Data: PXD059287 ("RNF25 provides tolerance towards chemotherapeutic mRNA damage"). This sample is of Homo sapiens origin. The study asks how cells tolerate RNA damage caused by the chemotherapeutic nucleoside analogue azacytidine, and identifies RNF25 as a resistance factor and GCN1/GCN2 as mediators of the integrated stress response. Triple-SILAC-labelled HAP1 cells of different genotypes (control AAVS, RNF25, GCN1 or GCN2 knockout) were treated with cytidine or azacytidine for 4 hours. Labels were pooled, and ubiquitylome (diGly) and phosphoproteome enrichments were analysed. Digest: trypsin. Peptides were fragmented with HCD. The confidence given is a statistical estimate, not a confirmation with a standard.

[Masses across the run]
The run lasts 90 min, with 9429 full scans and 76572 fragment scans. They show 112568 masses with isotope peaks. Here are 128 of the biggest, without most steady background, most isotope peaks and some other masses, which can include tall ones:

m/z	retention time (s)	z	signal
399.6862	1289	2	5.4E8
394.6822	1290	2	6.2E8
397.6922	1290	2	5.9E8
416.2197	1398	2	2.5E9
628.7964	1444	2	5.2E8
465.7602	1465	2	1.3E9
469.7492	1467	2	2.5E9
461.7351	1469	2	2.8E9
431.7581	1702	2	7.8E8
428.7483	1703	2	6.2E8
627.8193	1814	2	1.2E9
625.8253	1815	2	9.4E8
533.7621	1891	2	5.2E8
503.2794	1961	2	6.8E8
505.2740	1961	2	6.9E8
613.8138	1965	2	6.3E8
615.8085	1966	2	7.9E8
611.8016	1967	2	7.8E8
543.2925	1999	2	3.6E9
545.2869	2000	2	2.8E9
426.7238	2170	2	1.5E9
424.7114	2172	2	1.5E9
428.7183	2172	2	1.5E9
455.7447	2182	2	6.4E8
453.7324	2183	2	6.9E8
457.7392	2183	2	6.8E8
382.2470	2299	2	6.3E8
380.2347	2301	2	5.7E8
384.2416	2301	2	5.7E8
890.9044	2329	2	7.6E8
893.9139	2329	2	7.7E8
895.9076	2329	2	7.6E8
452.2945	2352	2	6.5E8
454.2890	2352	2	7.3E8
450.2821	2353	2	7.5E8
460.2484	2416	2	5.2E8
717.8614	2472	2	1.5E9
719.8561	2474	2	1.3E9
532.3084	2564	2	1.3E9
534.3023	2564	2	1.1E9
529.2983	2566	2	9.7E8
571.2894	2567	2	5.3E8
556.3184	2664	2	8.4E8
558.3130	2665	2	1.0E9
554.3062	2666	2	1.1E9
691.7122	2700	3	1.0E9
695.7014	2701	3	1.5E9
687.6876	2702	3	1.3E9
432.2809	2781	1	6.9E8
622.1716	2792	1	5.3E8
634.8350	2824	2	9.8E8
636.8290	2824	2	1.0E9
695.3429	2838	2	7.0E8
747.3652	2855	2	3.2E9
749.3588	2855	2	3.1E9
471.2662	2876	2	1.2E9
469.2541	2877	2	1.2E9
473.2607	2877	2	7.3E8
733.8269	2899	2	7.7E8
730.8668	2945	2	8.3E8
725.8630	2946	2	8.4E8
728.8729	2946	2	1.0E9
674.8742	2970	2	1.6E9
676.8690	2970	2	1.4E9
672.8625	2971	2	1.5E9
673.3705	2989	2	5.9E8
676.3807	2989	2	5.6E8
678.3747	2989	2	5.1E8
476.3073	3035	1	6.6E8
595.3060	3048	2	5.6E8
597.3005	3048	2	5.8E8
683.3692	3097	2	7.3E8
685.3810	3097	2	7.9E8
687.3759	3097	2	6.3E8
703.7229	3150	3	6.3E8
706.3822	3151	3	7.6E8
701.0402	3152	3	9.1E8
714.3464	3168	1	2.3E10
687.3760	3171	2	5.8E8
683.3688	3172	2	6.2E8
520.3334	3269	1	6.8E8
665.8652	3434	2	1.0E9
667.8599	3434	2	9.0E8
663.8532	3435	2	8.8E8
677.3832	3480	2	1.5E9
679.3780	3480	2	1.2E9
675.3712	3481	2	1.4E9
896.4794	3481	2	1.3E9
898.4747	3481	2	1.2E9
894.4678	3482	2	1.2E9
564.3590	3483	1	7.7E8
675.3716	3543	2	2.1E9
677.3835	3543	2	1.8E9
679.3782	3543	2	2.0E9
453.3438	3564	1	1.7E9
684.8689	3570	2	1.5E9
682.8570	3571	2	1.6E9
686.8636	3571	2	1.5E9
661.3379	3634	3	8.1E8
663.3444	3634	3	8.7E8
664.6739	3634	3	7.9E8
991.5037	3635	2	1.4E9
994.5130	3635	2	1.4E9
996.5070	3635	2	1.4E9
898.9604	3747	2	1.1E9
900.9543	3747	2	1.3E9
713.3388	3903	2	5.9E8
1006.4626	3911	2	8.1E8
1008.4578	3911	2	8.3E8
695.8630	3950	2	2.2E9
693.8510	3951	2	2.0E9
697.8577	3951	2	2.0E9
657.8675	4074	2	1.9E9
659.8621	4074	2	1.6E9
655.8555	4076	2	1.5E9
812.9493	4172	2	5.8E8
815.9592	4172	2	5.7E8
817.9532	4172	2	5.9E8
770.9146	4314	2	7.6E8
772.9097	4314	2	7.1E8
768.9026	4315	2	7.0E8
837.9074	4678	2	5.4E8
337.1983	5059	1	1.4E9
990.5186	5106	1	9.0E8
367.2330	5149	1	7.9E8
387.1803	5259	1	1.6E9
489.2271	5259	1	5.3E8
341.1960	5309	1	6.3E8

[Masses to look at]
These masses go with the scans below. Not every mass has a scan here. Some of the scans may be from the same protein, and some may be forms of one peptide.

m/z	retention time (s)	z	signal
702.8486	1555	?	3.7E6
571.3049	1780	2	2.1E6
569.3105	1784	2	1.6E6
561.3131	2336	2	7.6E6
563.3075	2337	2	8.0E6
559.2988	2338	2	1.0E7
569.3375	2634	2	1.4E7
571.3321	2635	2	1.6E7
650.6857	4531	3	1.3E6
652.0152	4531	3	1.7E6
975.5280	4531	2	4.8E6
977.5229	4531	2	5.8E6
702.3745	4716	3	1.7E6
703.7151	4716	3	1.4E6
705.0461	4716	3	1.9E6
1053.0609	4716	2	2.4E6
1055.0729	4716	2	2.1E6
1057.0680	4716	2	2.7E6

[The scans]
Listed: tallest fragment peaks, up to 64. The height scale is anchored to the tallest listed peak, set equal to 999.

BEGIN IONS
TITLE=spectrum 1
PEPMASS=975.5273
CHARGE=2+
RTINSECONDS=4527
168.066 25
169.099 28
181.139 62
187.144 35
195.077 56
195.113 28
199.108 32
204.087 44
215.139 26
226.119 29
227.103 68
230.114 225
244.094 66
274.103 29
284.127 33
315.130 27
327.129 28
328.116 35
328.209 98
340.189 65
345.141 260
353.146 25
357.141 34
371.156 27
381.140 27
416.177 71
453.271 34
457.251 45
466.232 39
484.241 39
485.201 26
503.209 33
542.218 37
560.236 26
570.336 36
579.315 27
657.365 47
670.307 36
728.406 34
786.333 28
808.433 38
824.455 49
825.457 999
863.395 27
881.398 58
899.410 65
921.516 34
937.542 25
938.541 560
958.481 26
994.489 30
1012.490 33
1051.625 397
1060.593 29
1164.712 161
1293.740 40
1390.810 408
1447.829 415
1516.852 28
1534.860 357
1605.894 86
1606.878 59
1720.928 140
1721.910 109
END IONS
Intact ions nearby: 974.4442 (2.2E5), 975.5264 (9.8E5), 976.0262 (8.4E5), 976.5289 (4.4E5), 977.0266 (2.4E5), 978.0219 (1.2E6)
Identified fragments: y1 +R[Label:13C(6)] 181.14, y2 +F 328.21, y3 +E 457.25, y4 +I 570.34, y5 +S 657.37, y6 +A 728.41, y7 +P 825.46, y8 +L 938.54, y9 +I 1051.63, y10 +L 1164.71, y11 +E 1293.74, y12 +P 1390.81, y13 +G 1447.83, y14 +S 1534.86, y15 +A 1605.89, y16 +D 1720.93, b2 +TQ 230.11, b3 +D 345.14, b4 +A 416.18, b5 +S 503.21, b6 +G 560.24, b8 +PE 786.33, b9 +L 899.41, b10 +I 1012.49, y7-NH3 808.43, y8-NH3 921.52, y14-H2O 1516.85, b3-H2O 327.13, b3-NH3 328.12, b5-H2O 485.20, b6-H2O 542.22, b9-H2O 881.40, b10-H2O 994.49, int PA 169.10, int PE-CO 199.11, int PE 227.10, int QD 244.09, int DAS 274.10, int GPE 284.13, int QDA 315.13, int PEL 340.19, int SGPE 371.16, int PELI 453.27
Call: TQDASGPELILPASIEFR[Label:13C(6)] (0.90)
Source protein: Afadin (AFDN, P55196)

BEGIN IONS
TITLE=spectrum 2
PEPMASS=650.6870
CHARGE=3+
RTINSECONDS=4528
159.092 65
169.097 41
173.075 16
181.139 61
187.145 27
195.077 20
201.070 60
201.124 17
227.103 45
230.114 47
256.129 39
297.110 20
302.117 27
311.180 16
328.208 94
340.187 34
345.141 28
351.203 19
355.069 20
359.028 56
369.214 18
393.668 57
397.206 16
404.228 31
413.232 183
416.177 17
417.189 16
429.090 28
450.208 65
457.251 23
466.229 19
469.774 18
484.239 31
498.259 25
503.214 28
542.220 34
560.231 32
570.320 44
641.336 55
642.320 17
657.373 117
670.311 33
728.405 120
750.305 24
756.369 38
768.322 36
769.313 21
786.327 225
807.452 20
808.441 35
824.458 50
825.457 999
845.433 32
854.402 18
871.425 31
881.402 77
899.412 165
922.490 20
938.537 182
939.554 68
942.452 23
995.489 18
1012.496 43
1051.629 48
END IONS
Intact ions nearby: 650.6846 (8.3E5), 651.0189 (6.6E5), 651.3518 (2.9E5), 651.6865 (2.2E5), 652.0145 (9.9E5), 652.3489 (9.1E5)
The same neutral mass as scan 1, in a different charge state and at about the same time. Shared peaks include scan 1's y1, y2, y3, y5, y6, y7, y8 and y9.
Identified fragments: y1 +R[Label:13C(6)] 181.14, y2 +F 328.21, y3 +E 457.25, y5 +SI 657.37, y6 +A 728.41, y7 +P 825.46, y7++ 413.23, y8 +L 938.54, y8++ 469.77, y9 +I 1051.63, b2 +TQ 230.11, b3 +D 345.14, b4 +A 416.18, b5 +S 503.21, b6 +G 560.23, b8 +PE 786.33, b9 +L 899.41, b10 +I 1012.50, y2-NH3 311.18, y7-H2O 807.45, y7-H2O++ 404.23, b6-H2O 542.22, b8-H2O 768.32, b9-H2O 881.40, int PA 169.10, int SI 201.12, int PE 227.10, int PAS 256.13, int PEL 340.19, int LPAS 369.21, int GPEL 397.21, int PASIE 498.26
Call: TQDASGPELILPASIEFR[Label:13C(6)] (0.90)
Source protein: Afadin (AFDN, P55196)

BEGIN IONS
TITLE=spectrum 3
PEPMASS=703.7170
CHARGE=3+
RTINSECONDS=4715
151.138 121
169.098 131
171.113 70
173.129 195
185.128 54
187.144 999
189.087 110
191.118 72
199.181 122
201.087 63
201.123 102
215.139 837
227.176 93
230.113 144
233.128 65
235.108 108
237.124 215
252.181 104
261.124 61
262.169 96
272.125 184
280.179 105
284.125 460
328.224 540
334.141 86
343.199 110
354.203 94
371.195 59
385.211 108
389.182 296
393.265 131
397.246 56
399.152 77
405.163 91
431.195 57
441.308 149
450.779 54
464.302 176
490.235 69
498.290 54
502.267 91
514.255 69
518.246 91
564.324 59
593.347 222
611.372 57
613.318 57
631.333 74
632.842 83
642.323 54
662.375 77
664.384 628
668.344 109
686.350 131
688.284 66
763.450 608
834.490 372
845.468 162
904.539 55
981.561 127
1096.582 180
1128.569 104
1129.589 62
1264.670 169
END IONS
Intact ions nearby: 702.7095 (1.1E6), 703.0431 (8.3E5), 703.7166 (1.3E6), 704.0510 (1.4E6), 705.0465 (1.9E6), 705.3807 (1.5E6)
Identified fragments: y1 +K[Label:2H(4)] 151.14, y2 +E 280.18, y3 +L 393.27, y4 +A 464.30, y5 +E 593.35, y6 +A 664.38, y7 +V 763.45, y8 +A 834.49, y9 +F 981.56, y10 +D 1096.58, y12 +PA 1264.67, y12++ 632.84, b2 +TI 215.14, b3 +L 328.22, b4 +L 441.31, b8 845.47, b11 +PAD 1128.57, y2-H2O 262.17, b6-H2O 611.37, a2 187.14, int PA 169.10, int AV 171.11, int LS-CO 173.13, int AL 185.13, int ST 189.09, int IL-CO 199.18, int AE 201.09, int LS 201.12, int IL 227.18, int AEA 272.13, int DPA 284.13, int ADF 334.14, int AVAE 371.20, int AEAL 385.21, int DPAD 399.15, int STTD 405.16, int PADF 431.20
Call: TILLSTTDPADFAVAEALEK[Label:2H(4)] (0.99)
Source protein: Afadin (AFDN, P55196)

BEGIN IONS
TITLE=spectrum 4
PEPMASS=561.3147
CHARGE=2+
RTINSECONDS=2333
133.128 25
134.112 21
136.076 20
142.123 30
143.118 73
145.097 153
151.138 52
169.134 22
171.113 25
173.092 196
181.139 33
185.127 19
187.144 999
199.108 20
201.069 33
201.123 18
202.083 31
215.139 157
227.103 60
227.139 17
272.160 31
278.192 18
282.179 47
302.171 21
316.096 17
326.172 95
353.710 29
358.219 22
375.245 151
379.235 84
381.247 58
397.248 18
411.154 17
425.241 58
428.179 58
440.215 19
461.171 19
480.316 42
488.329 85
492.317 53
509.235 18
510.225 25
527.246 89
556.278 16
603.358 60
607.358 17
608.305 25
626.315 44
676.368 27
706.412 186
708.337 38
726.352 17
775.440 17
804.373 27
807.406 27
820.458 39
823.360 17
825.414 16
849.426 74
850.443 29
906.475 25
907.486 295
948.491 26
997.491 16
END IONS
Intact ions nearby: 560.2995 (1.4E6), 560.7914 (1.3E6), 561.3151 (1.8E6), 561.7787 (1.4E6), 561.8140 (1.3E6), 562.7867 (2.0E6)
Identified fragments: y1 +K[Label:2H(4)] 151.14, y2 +M 282.18, y3 +V 381.25, y4 +V 480.32, y6 +PE 706.41, y6++ 353.71, y7 +N 820.46, y8 +S 907.49, b2 +TI 215.14, b3 +S 302.17, y1-H2O 133.13, y1-NH3 134.11, a2 187.14, int PE-CO 199.11, int IS 201.12, int SN 202.08, int PE 227.10, int PEV 326.17, int PEVV 425.24, int SNPE 428.18, int NPEV 440.22, int PEVVM 556.28
Call: TISNPEVVMK[Label:2H(4)] (0.99)
Source protein: Afadin (AFDN, P55196)

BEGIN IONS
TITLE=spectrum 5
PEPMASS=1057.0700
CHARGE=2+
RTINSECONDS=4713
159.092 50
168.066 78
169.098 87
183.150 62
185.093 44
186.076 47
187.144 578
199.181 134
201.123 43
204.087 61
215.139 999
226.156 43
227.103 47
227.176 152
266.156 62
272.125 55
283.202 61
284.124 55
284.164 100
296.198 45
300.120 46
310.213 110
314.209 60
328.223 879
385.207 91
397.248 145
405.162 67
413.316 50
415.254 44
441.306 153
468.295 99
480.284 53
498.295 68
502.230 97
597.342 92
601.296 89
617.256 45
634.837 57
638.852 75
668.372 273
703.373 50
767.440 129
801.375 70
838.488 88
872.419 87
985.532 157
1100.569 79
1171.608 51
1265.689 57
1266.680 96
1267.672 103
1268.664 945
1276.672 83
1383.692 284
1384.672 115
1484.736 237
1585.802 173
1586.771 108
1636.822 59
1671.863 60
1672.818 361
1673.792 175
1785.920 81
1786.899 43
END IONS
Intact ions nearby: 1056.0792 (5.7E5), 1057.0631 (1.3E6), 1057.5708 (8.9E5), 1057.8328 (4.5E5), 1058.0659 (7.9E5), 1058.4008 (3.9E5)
Compared with scan 3, the neutral mass is about 4.00 Da heavier. Recurring here: scan 3's b2, b3 and b4. Moved by the same mass: that scan's y4 to 468.30, y5 to 597.34, y6 to 668.37, y7 to 767.44, y8 to 838.49.
Identified fragments: y2 +EK[Label:13C(6)15N(2)] 284.16, y3 +L 397.25, y4 +A 468.30, y5 +E 597.34, y6 +A 668.37, y7 +V 767.44, y8 +A 838.49, y9 +F 985.53, y10 +D 1100.57, y11 +A 1171.61, y12 +P 1268.66, y12++ 634.84, y13 +D 1383.69, y14 +T 1484.74, y15 +T 1585.80, y16 +S 1672.82, y17 +L 1785.92, b2 +TI 215.14, b3 +L 328.22, b4 +L 441.31, y2-H2O 266.16, b3-H2O 310.21, a2 187.14, a4 413.32, int PA 169.10, int IL-CO 199.18, int LS 201.12, int IL 227.18, int AEA 272.13, int DPA 284.12, int LLS-H2O 296.20, int LLS 314.21, int AEAL 385.21, int STTD 405.16, int LLST 415.25, int PADFA 502.23, int PADFAV 601.30
Call: TILLSTTDPADFAVAEALEK[Label:13C(6)15N(2)] (0.99)
Source protein: Afadin (AFDN, P55196)

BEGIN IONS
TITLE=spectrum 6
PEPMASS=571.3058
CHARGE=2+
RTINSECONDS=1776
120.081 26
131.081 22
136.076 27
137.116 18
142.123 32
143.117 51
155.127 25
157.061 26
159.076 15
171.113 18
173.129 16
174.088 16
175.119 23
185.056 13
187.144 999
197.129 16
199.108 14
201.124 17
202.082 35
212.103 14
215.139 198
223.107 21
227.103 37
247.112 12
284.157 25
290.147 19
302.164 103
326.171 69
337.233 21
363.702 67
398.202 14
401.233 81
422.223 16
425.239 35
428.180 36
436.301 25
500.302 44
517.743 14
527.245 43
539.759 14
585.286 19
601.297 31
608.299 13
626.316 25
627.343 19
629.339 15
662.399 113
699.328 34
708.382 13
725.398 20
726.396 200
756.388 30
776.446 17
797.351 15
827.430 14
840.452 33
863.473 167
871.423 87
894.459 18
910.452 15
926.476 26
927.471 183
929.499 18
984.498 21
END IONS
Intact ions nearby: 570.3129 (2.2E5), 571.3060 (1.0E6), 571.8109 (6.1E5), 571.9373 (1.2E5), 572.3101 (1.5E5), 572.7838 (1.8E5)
Against scan 4, the neutral mass is about 19.98 Da heavier. The peaks in common include that scan's b2. Moved by the same mass, divided by the ion's charge: that scan's y2 to 302.16, y3 to 401.23, y4 to 500.30, y6 to 726.40, y6++ to 363.70.
Identified fragments: y1 +K[Label:13C(6)15N(2)] 155.13, y2 +M[Oxidation] 302.16, y3 +V 401.23, y4 +V 500.30, y5 +E 629.34, y6 +P 726.40, y6++ 363.70, y8 +SN 927.47, b2 +TI 215.14, b8 840.45, y1-H2O 137.12, y3-CH4SO 337.23, y4-CH4SO 436.30, y6-CH4SO 662.40, y6-H2O 708.38, y7-CH4SO 776.45, y8-CH4SO 863.47, y8-NH3 910.45, b2-H2O 197.13, b3-H2O 284.16, b4-H2O 398.20, a2 187.14, int IS-CO 173.13, int SN-CO 174.09, int PE-CO 199.11, int IS 201.12, int SN 202.08, int NP 212.10, int PE 227.10, int VM[Oxidation] 247.11, int PEV 326.17, int PEVV 425.24, int SNPE 428.18
Call: TISNPEVVM[Oxidation]K[Label:13C(6)15N(2)] (0.99)
Source protein: Afadin (AFDN, P55196)

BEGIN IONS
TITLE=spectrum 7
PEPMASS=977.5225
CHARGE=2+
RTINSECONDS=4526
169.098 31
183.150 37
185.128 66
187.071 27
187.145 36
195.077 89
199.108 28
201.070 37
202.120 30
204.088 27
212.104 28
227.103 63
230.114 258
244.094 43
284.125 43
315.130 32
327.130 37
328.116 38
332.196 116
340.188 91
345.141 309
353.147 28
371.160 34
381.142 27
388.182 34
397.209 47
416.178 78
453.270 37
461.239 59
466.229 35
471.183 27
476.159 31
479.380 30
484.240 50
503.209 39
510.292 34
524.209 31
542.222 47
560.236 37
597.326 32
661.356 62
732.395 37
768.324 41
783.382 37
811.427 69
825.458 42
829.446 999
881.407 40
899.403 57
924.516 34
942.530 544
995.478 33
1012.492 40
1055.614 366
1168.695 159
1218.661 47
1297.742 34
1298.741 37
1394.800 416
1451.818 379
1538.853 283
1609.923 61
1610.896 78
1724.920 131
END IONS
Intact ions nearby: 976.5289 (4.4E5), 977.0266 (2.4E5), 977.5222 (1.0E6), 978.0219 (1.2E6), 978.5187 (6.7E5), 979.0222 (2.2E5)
Compared with scan 1, the neutral mass is about 3.99 Da heavier. Shared peaks include scan 1's b2, b3, b4, b5, b6, b9 and b10. Moved by the same mass: that scan's y1 to 185.13, y2 to 332.20, y3 to 461.24, y5 to 661.36, y6 to 732.40.
Identified fragments: y1 +R[Label:13C(6)15N(4)] 185.13, y2 +F 332.20, y3 +E 461.24, y5 +SI 661.36, y6 +A 732.40, y7 +P 829.45, y8 +L 942.53, y9 +I 1055.61, y10 +L 1168.70, y11 +E 1297.74, y12 +P 1394.80, y13 +G 1451.82, y14 +S 1538.85, y16 +DA 1724.92, b2 +TQ 230.11, b3 +D 345.14, b4 +A 416.18, b5 +S 503.21, b6 +G 560.24, b9 +PEL 899.40, b10 +I 1012.49, y7-H2O 811.43, y8-H2O 924.52, b2-H2O 212.10, b3-H2O 327.13, b3-NH3 328.12, b6-H2O 542.22, b8-H2O 768.32, b9-H2O 881.41, b10-NH3 995.48, a2 202.12, a4 388.18, int PA 169.10, int DA 187.07, int PE-CO 199.11, int PE 227.10, int QD 244.09, int GPE 284.13, int QDA 315.13, int PEL 340.19, int SGPE 371.16, int GPEL 397.21, int PELI 453.27, y11 isotope 1298.74
Call: TQDASGPELILPASIEFR[Label:13C(6)15N(4)] (0.90)
Source protein: Afadin (AFDN, P55196)

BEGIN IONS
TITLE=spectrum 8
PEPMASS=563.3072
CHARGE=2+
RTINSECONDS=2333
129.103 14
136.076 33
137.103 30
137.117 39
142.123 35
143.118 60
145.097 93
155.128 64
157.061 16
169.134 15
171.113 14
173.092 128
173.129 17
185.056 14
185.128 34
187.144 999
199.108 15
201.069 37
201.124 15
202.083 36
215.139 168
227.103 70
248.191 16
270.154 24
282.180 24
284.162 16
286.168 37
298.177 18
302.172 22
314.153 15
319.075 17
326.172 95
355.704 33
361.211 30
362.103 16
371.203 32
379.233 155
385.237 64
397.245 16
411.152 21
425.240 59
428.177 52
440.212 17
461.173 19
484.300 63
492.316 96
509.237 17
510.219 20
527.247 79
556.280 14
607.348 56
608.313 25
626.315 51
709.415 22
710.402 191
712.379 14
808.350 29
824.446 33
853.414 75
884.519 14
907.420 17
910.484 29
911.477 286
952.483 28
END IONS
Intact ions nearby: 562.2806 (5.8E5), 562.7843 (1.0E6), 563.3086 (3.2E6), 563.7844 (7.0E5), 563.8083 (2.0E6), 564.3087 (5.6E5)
Relative to scan 6, the neutral mass is about 16.00 Da lighter. Shared peaks include scan 6's b2 and y1. Shifted by that mass, divided by the ion's charge: that scan's y2 to 286.17, y3 to 385.24, y6 to 710.40, y6++ to 355.70, y8 to 911.48.
Identified fragments: y1 +K[Label:13C(6)15N(2)] 155.13, y2 +M 286.17, y3 +V 385.24, y6 +PEV 710.40, y6++ 355.70, y7 +N 824.45, y8 +S 911.48, b2 +TI 215.14, b3 +S 302.17, y1-H2O 137.12, b3-H2O 284.16, a2 187.14, int IS-CO 173.13, int PE-CO 199.11, int IS 201.12, int SN 202.08, int PE 227.10, int PEV 326.17, int PEVV 425.24, int SNPE 428.18, int NPEV 440.21, int PEVVM 556.28
Call: TISNPEVVMK[Label:13C(6)15N(2)] (0.99)
Source protein: Afadin (AFDN, P55196)

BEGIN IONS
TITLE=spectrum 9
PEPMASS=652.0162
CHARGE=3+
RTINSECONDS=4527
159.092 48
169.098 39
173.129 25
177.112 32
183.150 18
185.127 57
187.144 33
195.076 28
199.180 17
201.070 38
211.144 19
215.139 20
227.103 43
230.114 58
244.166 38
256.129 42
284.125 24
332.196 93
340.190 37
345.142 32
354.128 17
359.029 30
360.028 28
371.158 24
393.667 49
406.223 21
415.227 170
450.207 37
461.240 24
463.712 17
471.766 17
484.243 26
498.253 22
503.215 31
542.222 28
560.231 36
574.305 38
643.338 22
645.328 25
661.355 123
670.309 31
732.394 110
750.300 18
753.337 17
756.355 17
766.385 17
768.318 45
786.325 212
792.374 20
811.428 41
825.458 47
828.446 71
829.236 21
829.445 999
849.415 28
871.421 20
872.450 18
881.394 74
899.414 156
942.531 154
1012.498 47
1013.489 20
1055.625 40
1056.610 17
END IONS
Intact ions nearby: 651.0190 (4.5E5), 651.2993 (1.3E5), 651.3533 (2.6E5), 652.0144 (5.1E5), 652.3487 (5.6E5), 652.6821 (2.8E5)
The same neutral mass as scan 7, at another charge and at about the same time. Shared peaks include that scan's y1, y2, y3, y5, y6, y7, y8 and y9.
Identified fragments: y1 +R[Label:13C(6)15N(4)] 185.13, y2 +F 332.20, y3 +E 461.24, y5 +SI 661.36, y6 +A 732.39, y7 +P 829.45, y7++ 415.23, y8 +L 942.53, y8++ 471.77, y9 +I 1055.63, b2 +TQ 230.11, b3 +D 345.14, b5 +AS 503.22, b6 +G 560.23, b8 +PE 786.33, b9 +L 899.41, b10 +I 1012.50, y7-H2O++ 406.22, b6-H2O 542.22, b8-H2O 768.32, b9-H2O 881.39, a9 871.42, int PA 169.10, int LP-CO 183.15, int LP 211.14, int PE 227.10, int PAS 256.13, int GPE 284.13, int PEL 340.19, int SGPE 371.16, int PASIEF 645.33
Call: TQDASGPELILPASIEFR[Label:13C(6)15N(4)] (0.90)
Source protein: Afadin (AFDN, P55196)

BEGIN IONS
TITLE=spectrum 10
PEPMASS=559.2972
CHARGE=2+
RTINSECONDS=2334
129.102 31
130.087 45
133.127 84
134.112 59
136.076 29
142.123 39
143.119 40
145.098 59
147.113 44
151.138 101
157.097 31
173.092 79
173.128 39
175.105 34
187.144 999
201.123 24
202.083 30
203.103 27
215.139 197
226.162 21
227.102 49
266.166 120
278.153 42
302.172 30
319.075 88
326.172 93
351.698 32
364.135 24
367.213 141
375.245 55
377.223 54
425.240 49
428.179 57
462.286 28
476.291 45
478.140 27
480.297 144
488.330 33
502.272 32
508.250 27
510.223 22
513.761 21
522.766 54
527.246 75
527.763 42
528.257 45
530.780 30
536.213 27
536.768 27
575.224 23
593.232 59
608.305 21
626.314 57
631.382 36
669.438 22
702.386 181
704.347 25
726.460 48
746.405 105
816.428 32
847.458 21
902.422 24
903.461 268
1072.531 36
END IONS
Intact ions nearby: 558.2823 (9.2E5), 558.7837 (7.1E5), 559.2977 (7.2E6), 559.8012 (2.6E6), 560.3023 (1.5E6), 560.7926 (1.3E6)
Relative to scan 4, this peptide measures about 4.04 Da lighter. Shared peaks include scan 4's b2 and b3. Moved by the same mass, divided by the ion's charge: that scan's y3 to 377.22, y4 to 476.29, y6 to 702.39, y6++ to 351.70, y7 to 816.43.
Identified fragments: y1 +K 147.11, y2 +M 278.15, y3 +V 377.22, y4 +V 476.29, y6 +PE 702.39, y6++ 351.70, y7 +N 816.43, y8 +S 903.46, b2 +TI 215.14, b3 +S 302.17, y1-H2O 129.10, y1-NH3 130.09, a2 187.14, int IS-CO 173.13, int IS 201.12, int SN 202.08, int PE 227.10, int PEV 326.17, int PEVV 425.24, int SNPE 428.18
Call: TISNPEVVMK (0.99)
Source protein: Afadin (AFDN, P55196)

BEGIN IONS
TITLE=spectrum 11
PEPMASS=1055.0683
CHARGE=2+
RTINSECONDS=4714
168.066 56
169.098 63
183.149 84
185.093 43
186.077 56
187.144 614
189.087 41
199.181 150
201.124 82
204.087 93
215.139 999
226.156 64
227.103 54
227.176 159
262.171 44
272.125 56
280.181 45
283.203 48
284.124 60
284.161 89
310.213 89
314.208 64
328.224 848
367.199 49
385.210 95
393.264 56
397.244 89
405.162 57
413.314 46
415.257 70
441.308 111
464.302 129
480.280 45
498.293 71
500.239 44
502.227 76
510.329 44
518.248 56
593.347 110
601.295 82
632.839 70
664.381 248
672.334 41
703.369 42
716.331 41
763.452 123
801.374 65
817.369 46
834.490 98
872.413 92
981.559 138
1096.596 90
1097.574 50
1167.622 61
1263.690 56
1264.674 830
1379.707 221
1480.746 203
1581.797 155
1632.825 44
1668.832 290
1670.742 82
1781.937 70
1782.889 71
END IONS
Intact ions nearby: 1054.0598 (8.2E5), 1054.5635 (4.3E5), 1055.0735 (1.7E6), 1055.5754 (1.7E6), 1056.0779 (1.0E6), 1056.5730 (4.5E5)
The same neutral mass as scan 3, in a different charge state and at about the same time. Recurring here: that scan's y4, y5, y6, y7, y8, y9, y12 and y12++.
Identified fragments: y2 +EK[Label:2H(4)] 280.18, y3 +L 393.26, y4 +A 464.30, y5 +E 593.35, y6 +A 664.38, y7 +V 763.45, y8 +A 834.49, y9 +F 981.56, y11 +AD 1167.62, y12 +P 1264.67, y12++ 632.84, y13 +D 1379.71, y14 +T 1480.75, y15 +T 1581.80, y16 +S 1668.83, b2 +TI 215.14, b3 +L 328.22, b4 +L 441.31, y2-H2O 262.17, b3-H2O 310.21, b5-H2O 510.33, a2 187.14, a4 413.31, int PA 169.10, int ST 189.09, int IL-CO 199.18, int LS 201.12, int IL 227.18, int AEA 272.13, int DPA 284.12, int LLS 314.21, int AEAL 385.21, int STTD 405.16, int LLST 415.26, int PADFA 502.23, int PADFAV 601.30
Call: TILLSTTDPADFAVAEALEK[Label:2H(4)] (0.99)
Source protein: Afadin (AFDN, P55196)

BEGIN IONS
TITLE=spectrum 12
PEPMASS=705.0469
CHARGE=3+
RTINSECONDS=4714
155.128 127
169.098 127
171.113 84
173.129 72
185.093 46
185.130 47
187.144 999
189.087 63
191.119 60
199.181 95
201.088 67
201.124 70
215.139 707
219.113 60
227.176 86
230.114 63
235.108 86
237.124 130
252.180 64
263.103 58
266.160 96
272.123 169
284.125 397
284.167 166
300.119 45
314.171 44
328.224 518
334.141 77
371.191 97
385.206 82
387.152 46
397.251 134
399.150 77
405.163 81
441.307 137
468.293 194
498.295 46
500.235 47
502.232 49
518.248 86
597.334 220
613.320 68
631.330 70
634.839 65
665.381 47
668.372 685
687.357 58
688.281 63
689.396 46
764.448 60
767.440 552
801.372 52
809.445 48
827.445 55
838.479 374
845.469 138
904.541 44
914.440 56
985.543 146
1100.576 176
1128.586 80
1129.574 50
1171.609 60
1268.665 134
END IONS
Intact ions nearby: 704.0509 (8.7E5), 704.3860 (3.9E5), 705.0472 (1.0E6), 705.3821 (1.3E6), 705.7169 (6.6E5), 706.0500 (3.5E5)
Same neutral mass as scan 5, in a different charge state and at about the same time. Shared peaks include that scan's y6, y7, y8, y9, y10, y11, y12 and y12++.
Identified fragments: y1 +K[Label:13C(6)15N(2)] 155.13, y2 +E 284.17, y3 +L 397.25, y4 +A 468.29, y5 +E 597.33, y6 +A 668.37, y7 +V 767.44, y8 +A 838.48, y9 +F 985.54, y10 +D 1100.58, y11 +A 1171.61, y12 +P 1268.67, y12++ 634.84, b2 +TI 215.14, b3 +L 328.22, b4 +L 441.31, b8 845.47, b11 +PAD 1128.59, y2-H2O 266.16, b8-H2O 827.45, a2 187.14, int PA 169.10, int AV 171.11, int LS-CO 173.13, int AL 185.13, int ST 189.09, int FA-CO 191.12, int IL-CO 199.18, int AE 201.09, int LS 201.12, int FA 219.11, int IL 227.18, int DF-CO 235.11, int DF 263.10, int AEA 272.12, int DPA 284.13, int EAL 314.17, int ADF 334.14, int AVAE 371.19, int AEAL 385.21, int DPAD 399.15, int STTD 405.16, int PADFA 502.23
Call: TILLSTTDPADFAVAEALEK[Label:13C(6)15N(2)] (0.99)
Source protein: Afadin (AFDN, P55196)

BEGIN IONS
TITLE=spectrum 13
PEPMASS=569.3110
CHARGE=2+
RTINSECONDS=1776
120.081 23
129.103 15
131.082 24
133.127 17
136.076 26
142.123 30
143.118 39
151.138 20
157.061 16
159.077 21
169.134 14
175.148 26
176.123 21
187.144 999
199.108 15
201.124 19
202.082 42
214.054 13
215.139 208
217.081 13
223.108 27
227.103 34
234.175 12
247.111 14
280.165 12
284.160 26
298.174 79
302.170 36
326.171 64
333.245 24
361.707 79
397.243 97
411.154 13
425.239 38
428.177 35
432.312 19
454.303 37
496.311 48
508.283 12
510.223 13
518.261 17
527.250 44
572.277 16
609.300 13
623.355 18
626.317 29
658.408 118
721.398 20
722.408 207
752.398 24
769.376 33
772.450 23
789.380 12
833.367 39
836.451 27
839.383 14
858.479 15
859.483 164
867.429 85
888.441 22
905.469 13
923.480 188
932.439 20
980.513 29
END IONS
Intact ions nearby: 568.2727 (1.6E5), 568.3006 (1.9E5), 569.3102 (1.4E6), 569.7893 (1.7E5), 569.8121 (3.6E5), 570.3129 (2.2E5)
Compared with scan 4, this peptide measures about 15.99 Da heavier. The peaks in common include scan 4's b2, b3 and y1. Moved by the same mass, divided by the ion's charge: scan 4's y2 to 298.17, y3 to 397.24, y4 to 496.31, y6 to 722.41, y6++ to 361.71.
Identified fragments: y1 +K[Label:2H(4)] 151.14, y2 +M[Oxidation] 298.17, y3 +V 397.24, y4 +V 496.31, y6 +PE 722.41, y6++ 361.71, y7 +N 836.45, y8 +S 923.48, b2 +TI 215.14, b3 +S 302.17, y1-H2O 133.13, y2-CH4SO 234.18, y2-H2O 280.17, y3-CH4SO 333.25, y4-CH4SO 432.31, y6-CH4SO 658.41, y7-CH4SO 772.45, y8-CH4SO 859.48, y8-H2O 905.47, b3-H2O 284.16, a2 187.14, int PE-CO 199.11, int IS 201.12, int SN 202.08, int PE 227.10, int VM[Oxidation] 247.11, int PEV 326.17, int PEVV 425.24, int SNPE 428.18, int PEVVM[Oxidation] 572.28
Call: TISNPEVVM[Oxidation]K[Label:2H(4)] (0.99)
Source protein: Afadin (AFDN, P55196)

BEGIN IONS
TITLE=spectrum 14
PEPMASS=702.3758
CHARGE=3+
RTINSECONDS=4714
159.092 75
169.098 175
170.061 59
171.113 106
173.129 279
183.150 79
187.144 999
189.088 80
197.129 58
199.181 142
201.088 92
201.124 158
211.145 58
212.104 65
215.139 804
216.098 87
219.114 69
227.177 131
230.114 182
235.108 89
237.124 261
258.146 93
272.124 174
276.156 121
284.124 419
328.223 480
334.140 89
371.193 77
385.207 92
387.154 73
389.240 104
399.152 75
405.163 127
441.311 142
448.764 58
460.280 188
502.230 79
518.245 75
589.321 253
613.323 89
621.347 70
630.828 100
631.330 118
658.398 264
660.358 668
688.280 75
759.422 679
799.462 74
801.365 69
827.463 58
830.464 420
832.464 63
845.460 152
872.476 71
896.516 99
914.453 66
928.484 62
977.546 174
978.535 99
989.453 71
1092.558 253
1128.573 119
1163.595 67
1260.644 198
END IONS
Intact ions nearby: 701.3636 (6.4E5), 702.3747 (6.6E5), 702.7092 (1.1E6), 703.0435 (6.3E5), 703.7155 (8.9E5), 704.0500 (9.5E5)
Compared with scan 11, the neutral mass is about 4.02 Da lighter. The peaks in common include that scan's b2, b3 and b4. Shifted by that mass: scan 11's y2 to 276.16, y3 to 389.24, y4 to 460.28, y5 to 589.32, y6 to 660.36.
Identified fragments: y2 +EK 276.16, y3 +L 389.24, y4 +A 460.28, y5 +E 589.32, y6 +A 660.36, y7 +V 759.42, y8 +A 830.46, y10 +DF 1092.56, y11 +A 1163.60, y12 +P 1260.64, y12++ 630.83, b2 +TI 215.14, b3 +L 328.22, b4 +L 441.31, b8 845.46, b11 +PAD 1128.57, y2-H2O 258.15, b2-H2O 197.13, a2 187.14, int PA 169.10, int AV 171.11, int LS-CO 173.13, int ST 189.09, int IL-CO 199.18, int AE 201.09, int LS 201.12, int FA 219.11, int IL 227.18, int AEA 272.12, int DPA 284.12, int ADF 334.14, int AVAE 371.19, int AEAL 385.21, int DPAD 399.15, int STTD 405.16, int PADFA 502.23, y12++ isotope 631.33
Call: TILLSTTDPADFAVAEALEK (0.99)
Source protein: Afadin (AFDN, P55196)

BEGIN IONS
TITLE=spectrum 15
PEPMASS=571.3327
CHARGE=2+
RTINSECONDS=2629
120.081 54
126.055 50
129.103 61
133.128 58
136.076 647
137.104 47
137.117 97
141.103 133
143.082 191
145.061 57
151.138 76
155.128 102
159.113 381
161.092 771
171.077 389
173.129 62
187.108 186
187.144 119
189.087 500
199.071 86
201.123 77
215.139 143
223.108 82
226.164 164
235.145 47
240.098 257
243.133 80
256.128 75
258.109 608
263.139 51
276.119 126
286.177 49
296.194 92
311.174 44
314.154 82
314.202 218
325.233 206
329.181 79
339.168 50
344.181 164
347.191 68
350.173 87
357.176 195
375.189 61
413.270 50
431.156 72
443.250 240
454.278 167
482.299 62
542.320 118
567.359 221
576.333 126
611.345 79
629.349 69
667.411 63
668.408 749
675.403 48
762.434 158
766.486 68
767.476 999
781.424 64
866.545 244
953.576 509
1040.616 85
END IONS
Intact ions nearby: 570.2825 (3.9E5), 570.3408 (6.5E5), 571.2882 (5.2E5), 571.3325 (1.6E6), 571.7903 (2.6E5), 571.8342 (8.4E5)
Identified fragments: y1 +K[Label:13C(6)15N(2)] 155.13, y2 +A 226.16, y3 +V 325.23, y4 +E 454.28, y5 +L 567.36, y6 +T 668.41, y7 +V 767.48, y8 +V 866.55, y9 +S 953.58, y10 +S 1040.62, b2 +TS 189.09, b3 +S 276.12, b4 +V 375.19, y1-H2O 137.12, b2-H2O 171.08, b3-H2O 258.11, b4-H2O 357.18, a2 161.09, a4 347.19, int SV-CO 159.11, int VT-CO 173.13, int SV 187.11, int TL-CO 187.14, int VT 201.12, int TL 215.14, int LE 243.13, int SVV 286.18, int TLE 344.18, int VTLE 443.25
Call: TSSVVTLEVAK[Label:13C(6)15N(2)] (0.99)
Source protein: Afadin (AFDN, P55196)

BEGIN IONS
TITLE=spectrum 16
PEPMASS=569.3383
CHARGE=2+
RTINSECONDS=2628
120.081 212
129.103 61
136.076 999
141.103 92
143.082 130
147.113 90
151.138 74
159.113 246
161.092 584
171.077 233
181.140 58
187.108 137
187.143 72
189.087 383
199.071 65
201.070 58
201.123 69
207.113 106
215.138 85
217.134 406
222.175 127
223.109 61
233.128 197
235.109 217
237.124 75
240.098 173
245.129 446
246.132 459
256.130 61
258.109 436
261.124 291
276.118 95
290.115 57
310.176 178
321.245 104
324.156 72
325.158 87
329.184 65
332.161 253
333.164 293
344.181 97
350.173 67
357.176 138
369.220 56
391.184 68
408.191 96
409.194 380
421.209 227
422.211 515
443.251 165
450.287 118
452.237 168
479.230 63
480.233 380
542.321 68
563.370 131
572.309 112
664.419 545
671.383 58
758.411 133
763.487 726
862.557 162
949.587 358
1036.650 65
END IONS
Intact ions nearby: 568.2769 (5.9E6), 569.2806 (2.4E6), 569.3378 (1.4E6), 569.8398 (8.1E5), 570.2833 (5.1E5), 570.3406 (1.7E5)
Against scan 15, this peptide measures about 3.99 Da lighter. Shared peaks include that scan's b2 and b3. Shifted by that mass: scan 15's y1 to 151.14, y2 to 222.18, y3 to 321.25, y4 to 450.29, y5 to 563.37.
Identified fragments: y1 +K[Label:2H(4)] 151.14, y2 +A 222.18, y3 +V 321.25, y4 +E 450.29, y5 +L 563.37, y6 +T 664.42, y7 +V 763.49, y8 +V 862.56, y9 +S 949.59, b2 +TS 189.09, b3 +S 276.12, b2-H2O 171.08, b3-H2O 258.11, b4-H2O 357.18, a2 161.09, int TLE 344.18, int VTLE 443.25
Call: TSSVVTLEVAK[Label:2H(4)] (0.99)
Source protein: Afadin (AFDN, P55196)

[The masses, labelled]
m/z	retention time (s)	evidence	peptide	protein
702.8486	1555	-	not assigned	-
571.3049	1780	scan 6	TISNPEVVM[Oxidation]K[Label:13C(6)15N(2)]	AFDN
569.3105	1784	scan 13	TISNPEVVM[Oxidation]K[Label:2H(4)]	AFDN
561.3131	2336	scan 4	TISNPEVVMK[Label:2H(4)]	AFDN
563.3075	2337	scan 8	TISNPEVVMK[Label:13C(6)15N(2)]	AFDN
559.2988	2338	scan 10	TISNPEVVMK	AFDN
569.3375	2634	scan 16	TSSVVTLEVAK[Label:2H(4)]	AFDN
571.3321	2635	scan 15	TSSVVTLEVAK[Label:13C(6)15N(2)]	AFDN
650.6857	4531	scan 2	TQDASGPELILPASIEFR[Label:13C(6)]	AFDN
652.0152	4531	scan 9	TQDASGPELILPASIEFR[Label:13C(6)15N(4)]	AFDN
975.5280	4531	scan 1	TQDASGPELILPASIEFR[Label:13C(6)]	AFDN
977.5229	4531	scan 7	TQDASGPELILPASIEFR[Label:13C(6)15N(4)]	AFDN
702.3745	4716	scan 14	TILLSTTDPADFAVAEALEK	AFDN
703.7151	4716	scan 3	TILLSTTDPADFAVAEALEK[Label:2H(4)]	AFDN
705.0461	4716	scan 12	TILLSTTDPADFAVAEALEK[Label:13C(6)15N(2)]	AFDN
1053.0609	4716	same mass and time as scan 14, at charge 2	TILLSTTDPADFAVAEALEK	AFDN
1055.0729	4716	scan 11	TILLSTTDPADFAVAEALEK[Label:2H(4)]	AFDN
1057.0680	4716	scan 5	TILLSTTDPADFAVAEALEK[Label:13C(6)15N(2)]	AFDN

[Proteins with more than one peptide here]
- Scans 1, 2, 3, 4, 5, 6, 7, 8, 9, 10, 11, 12, 13, 14, 15 and 16: 4 peptides of Afadin (AFDN, P55196). These scans cover residues 214-223, 265-284, 591-608 and 1081-1091 of its 1824 residues.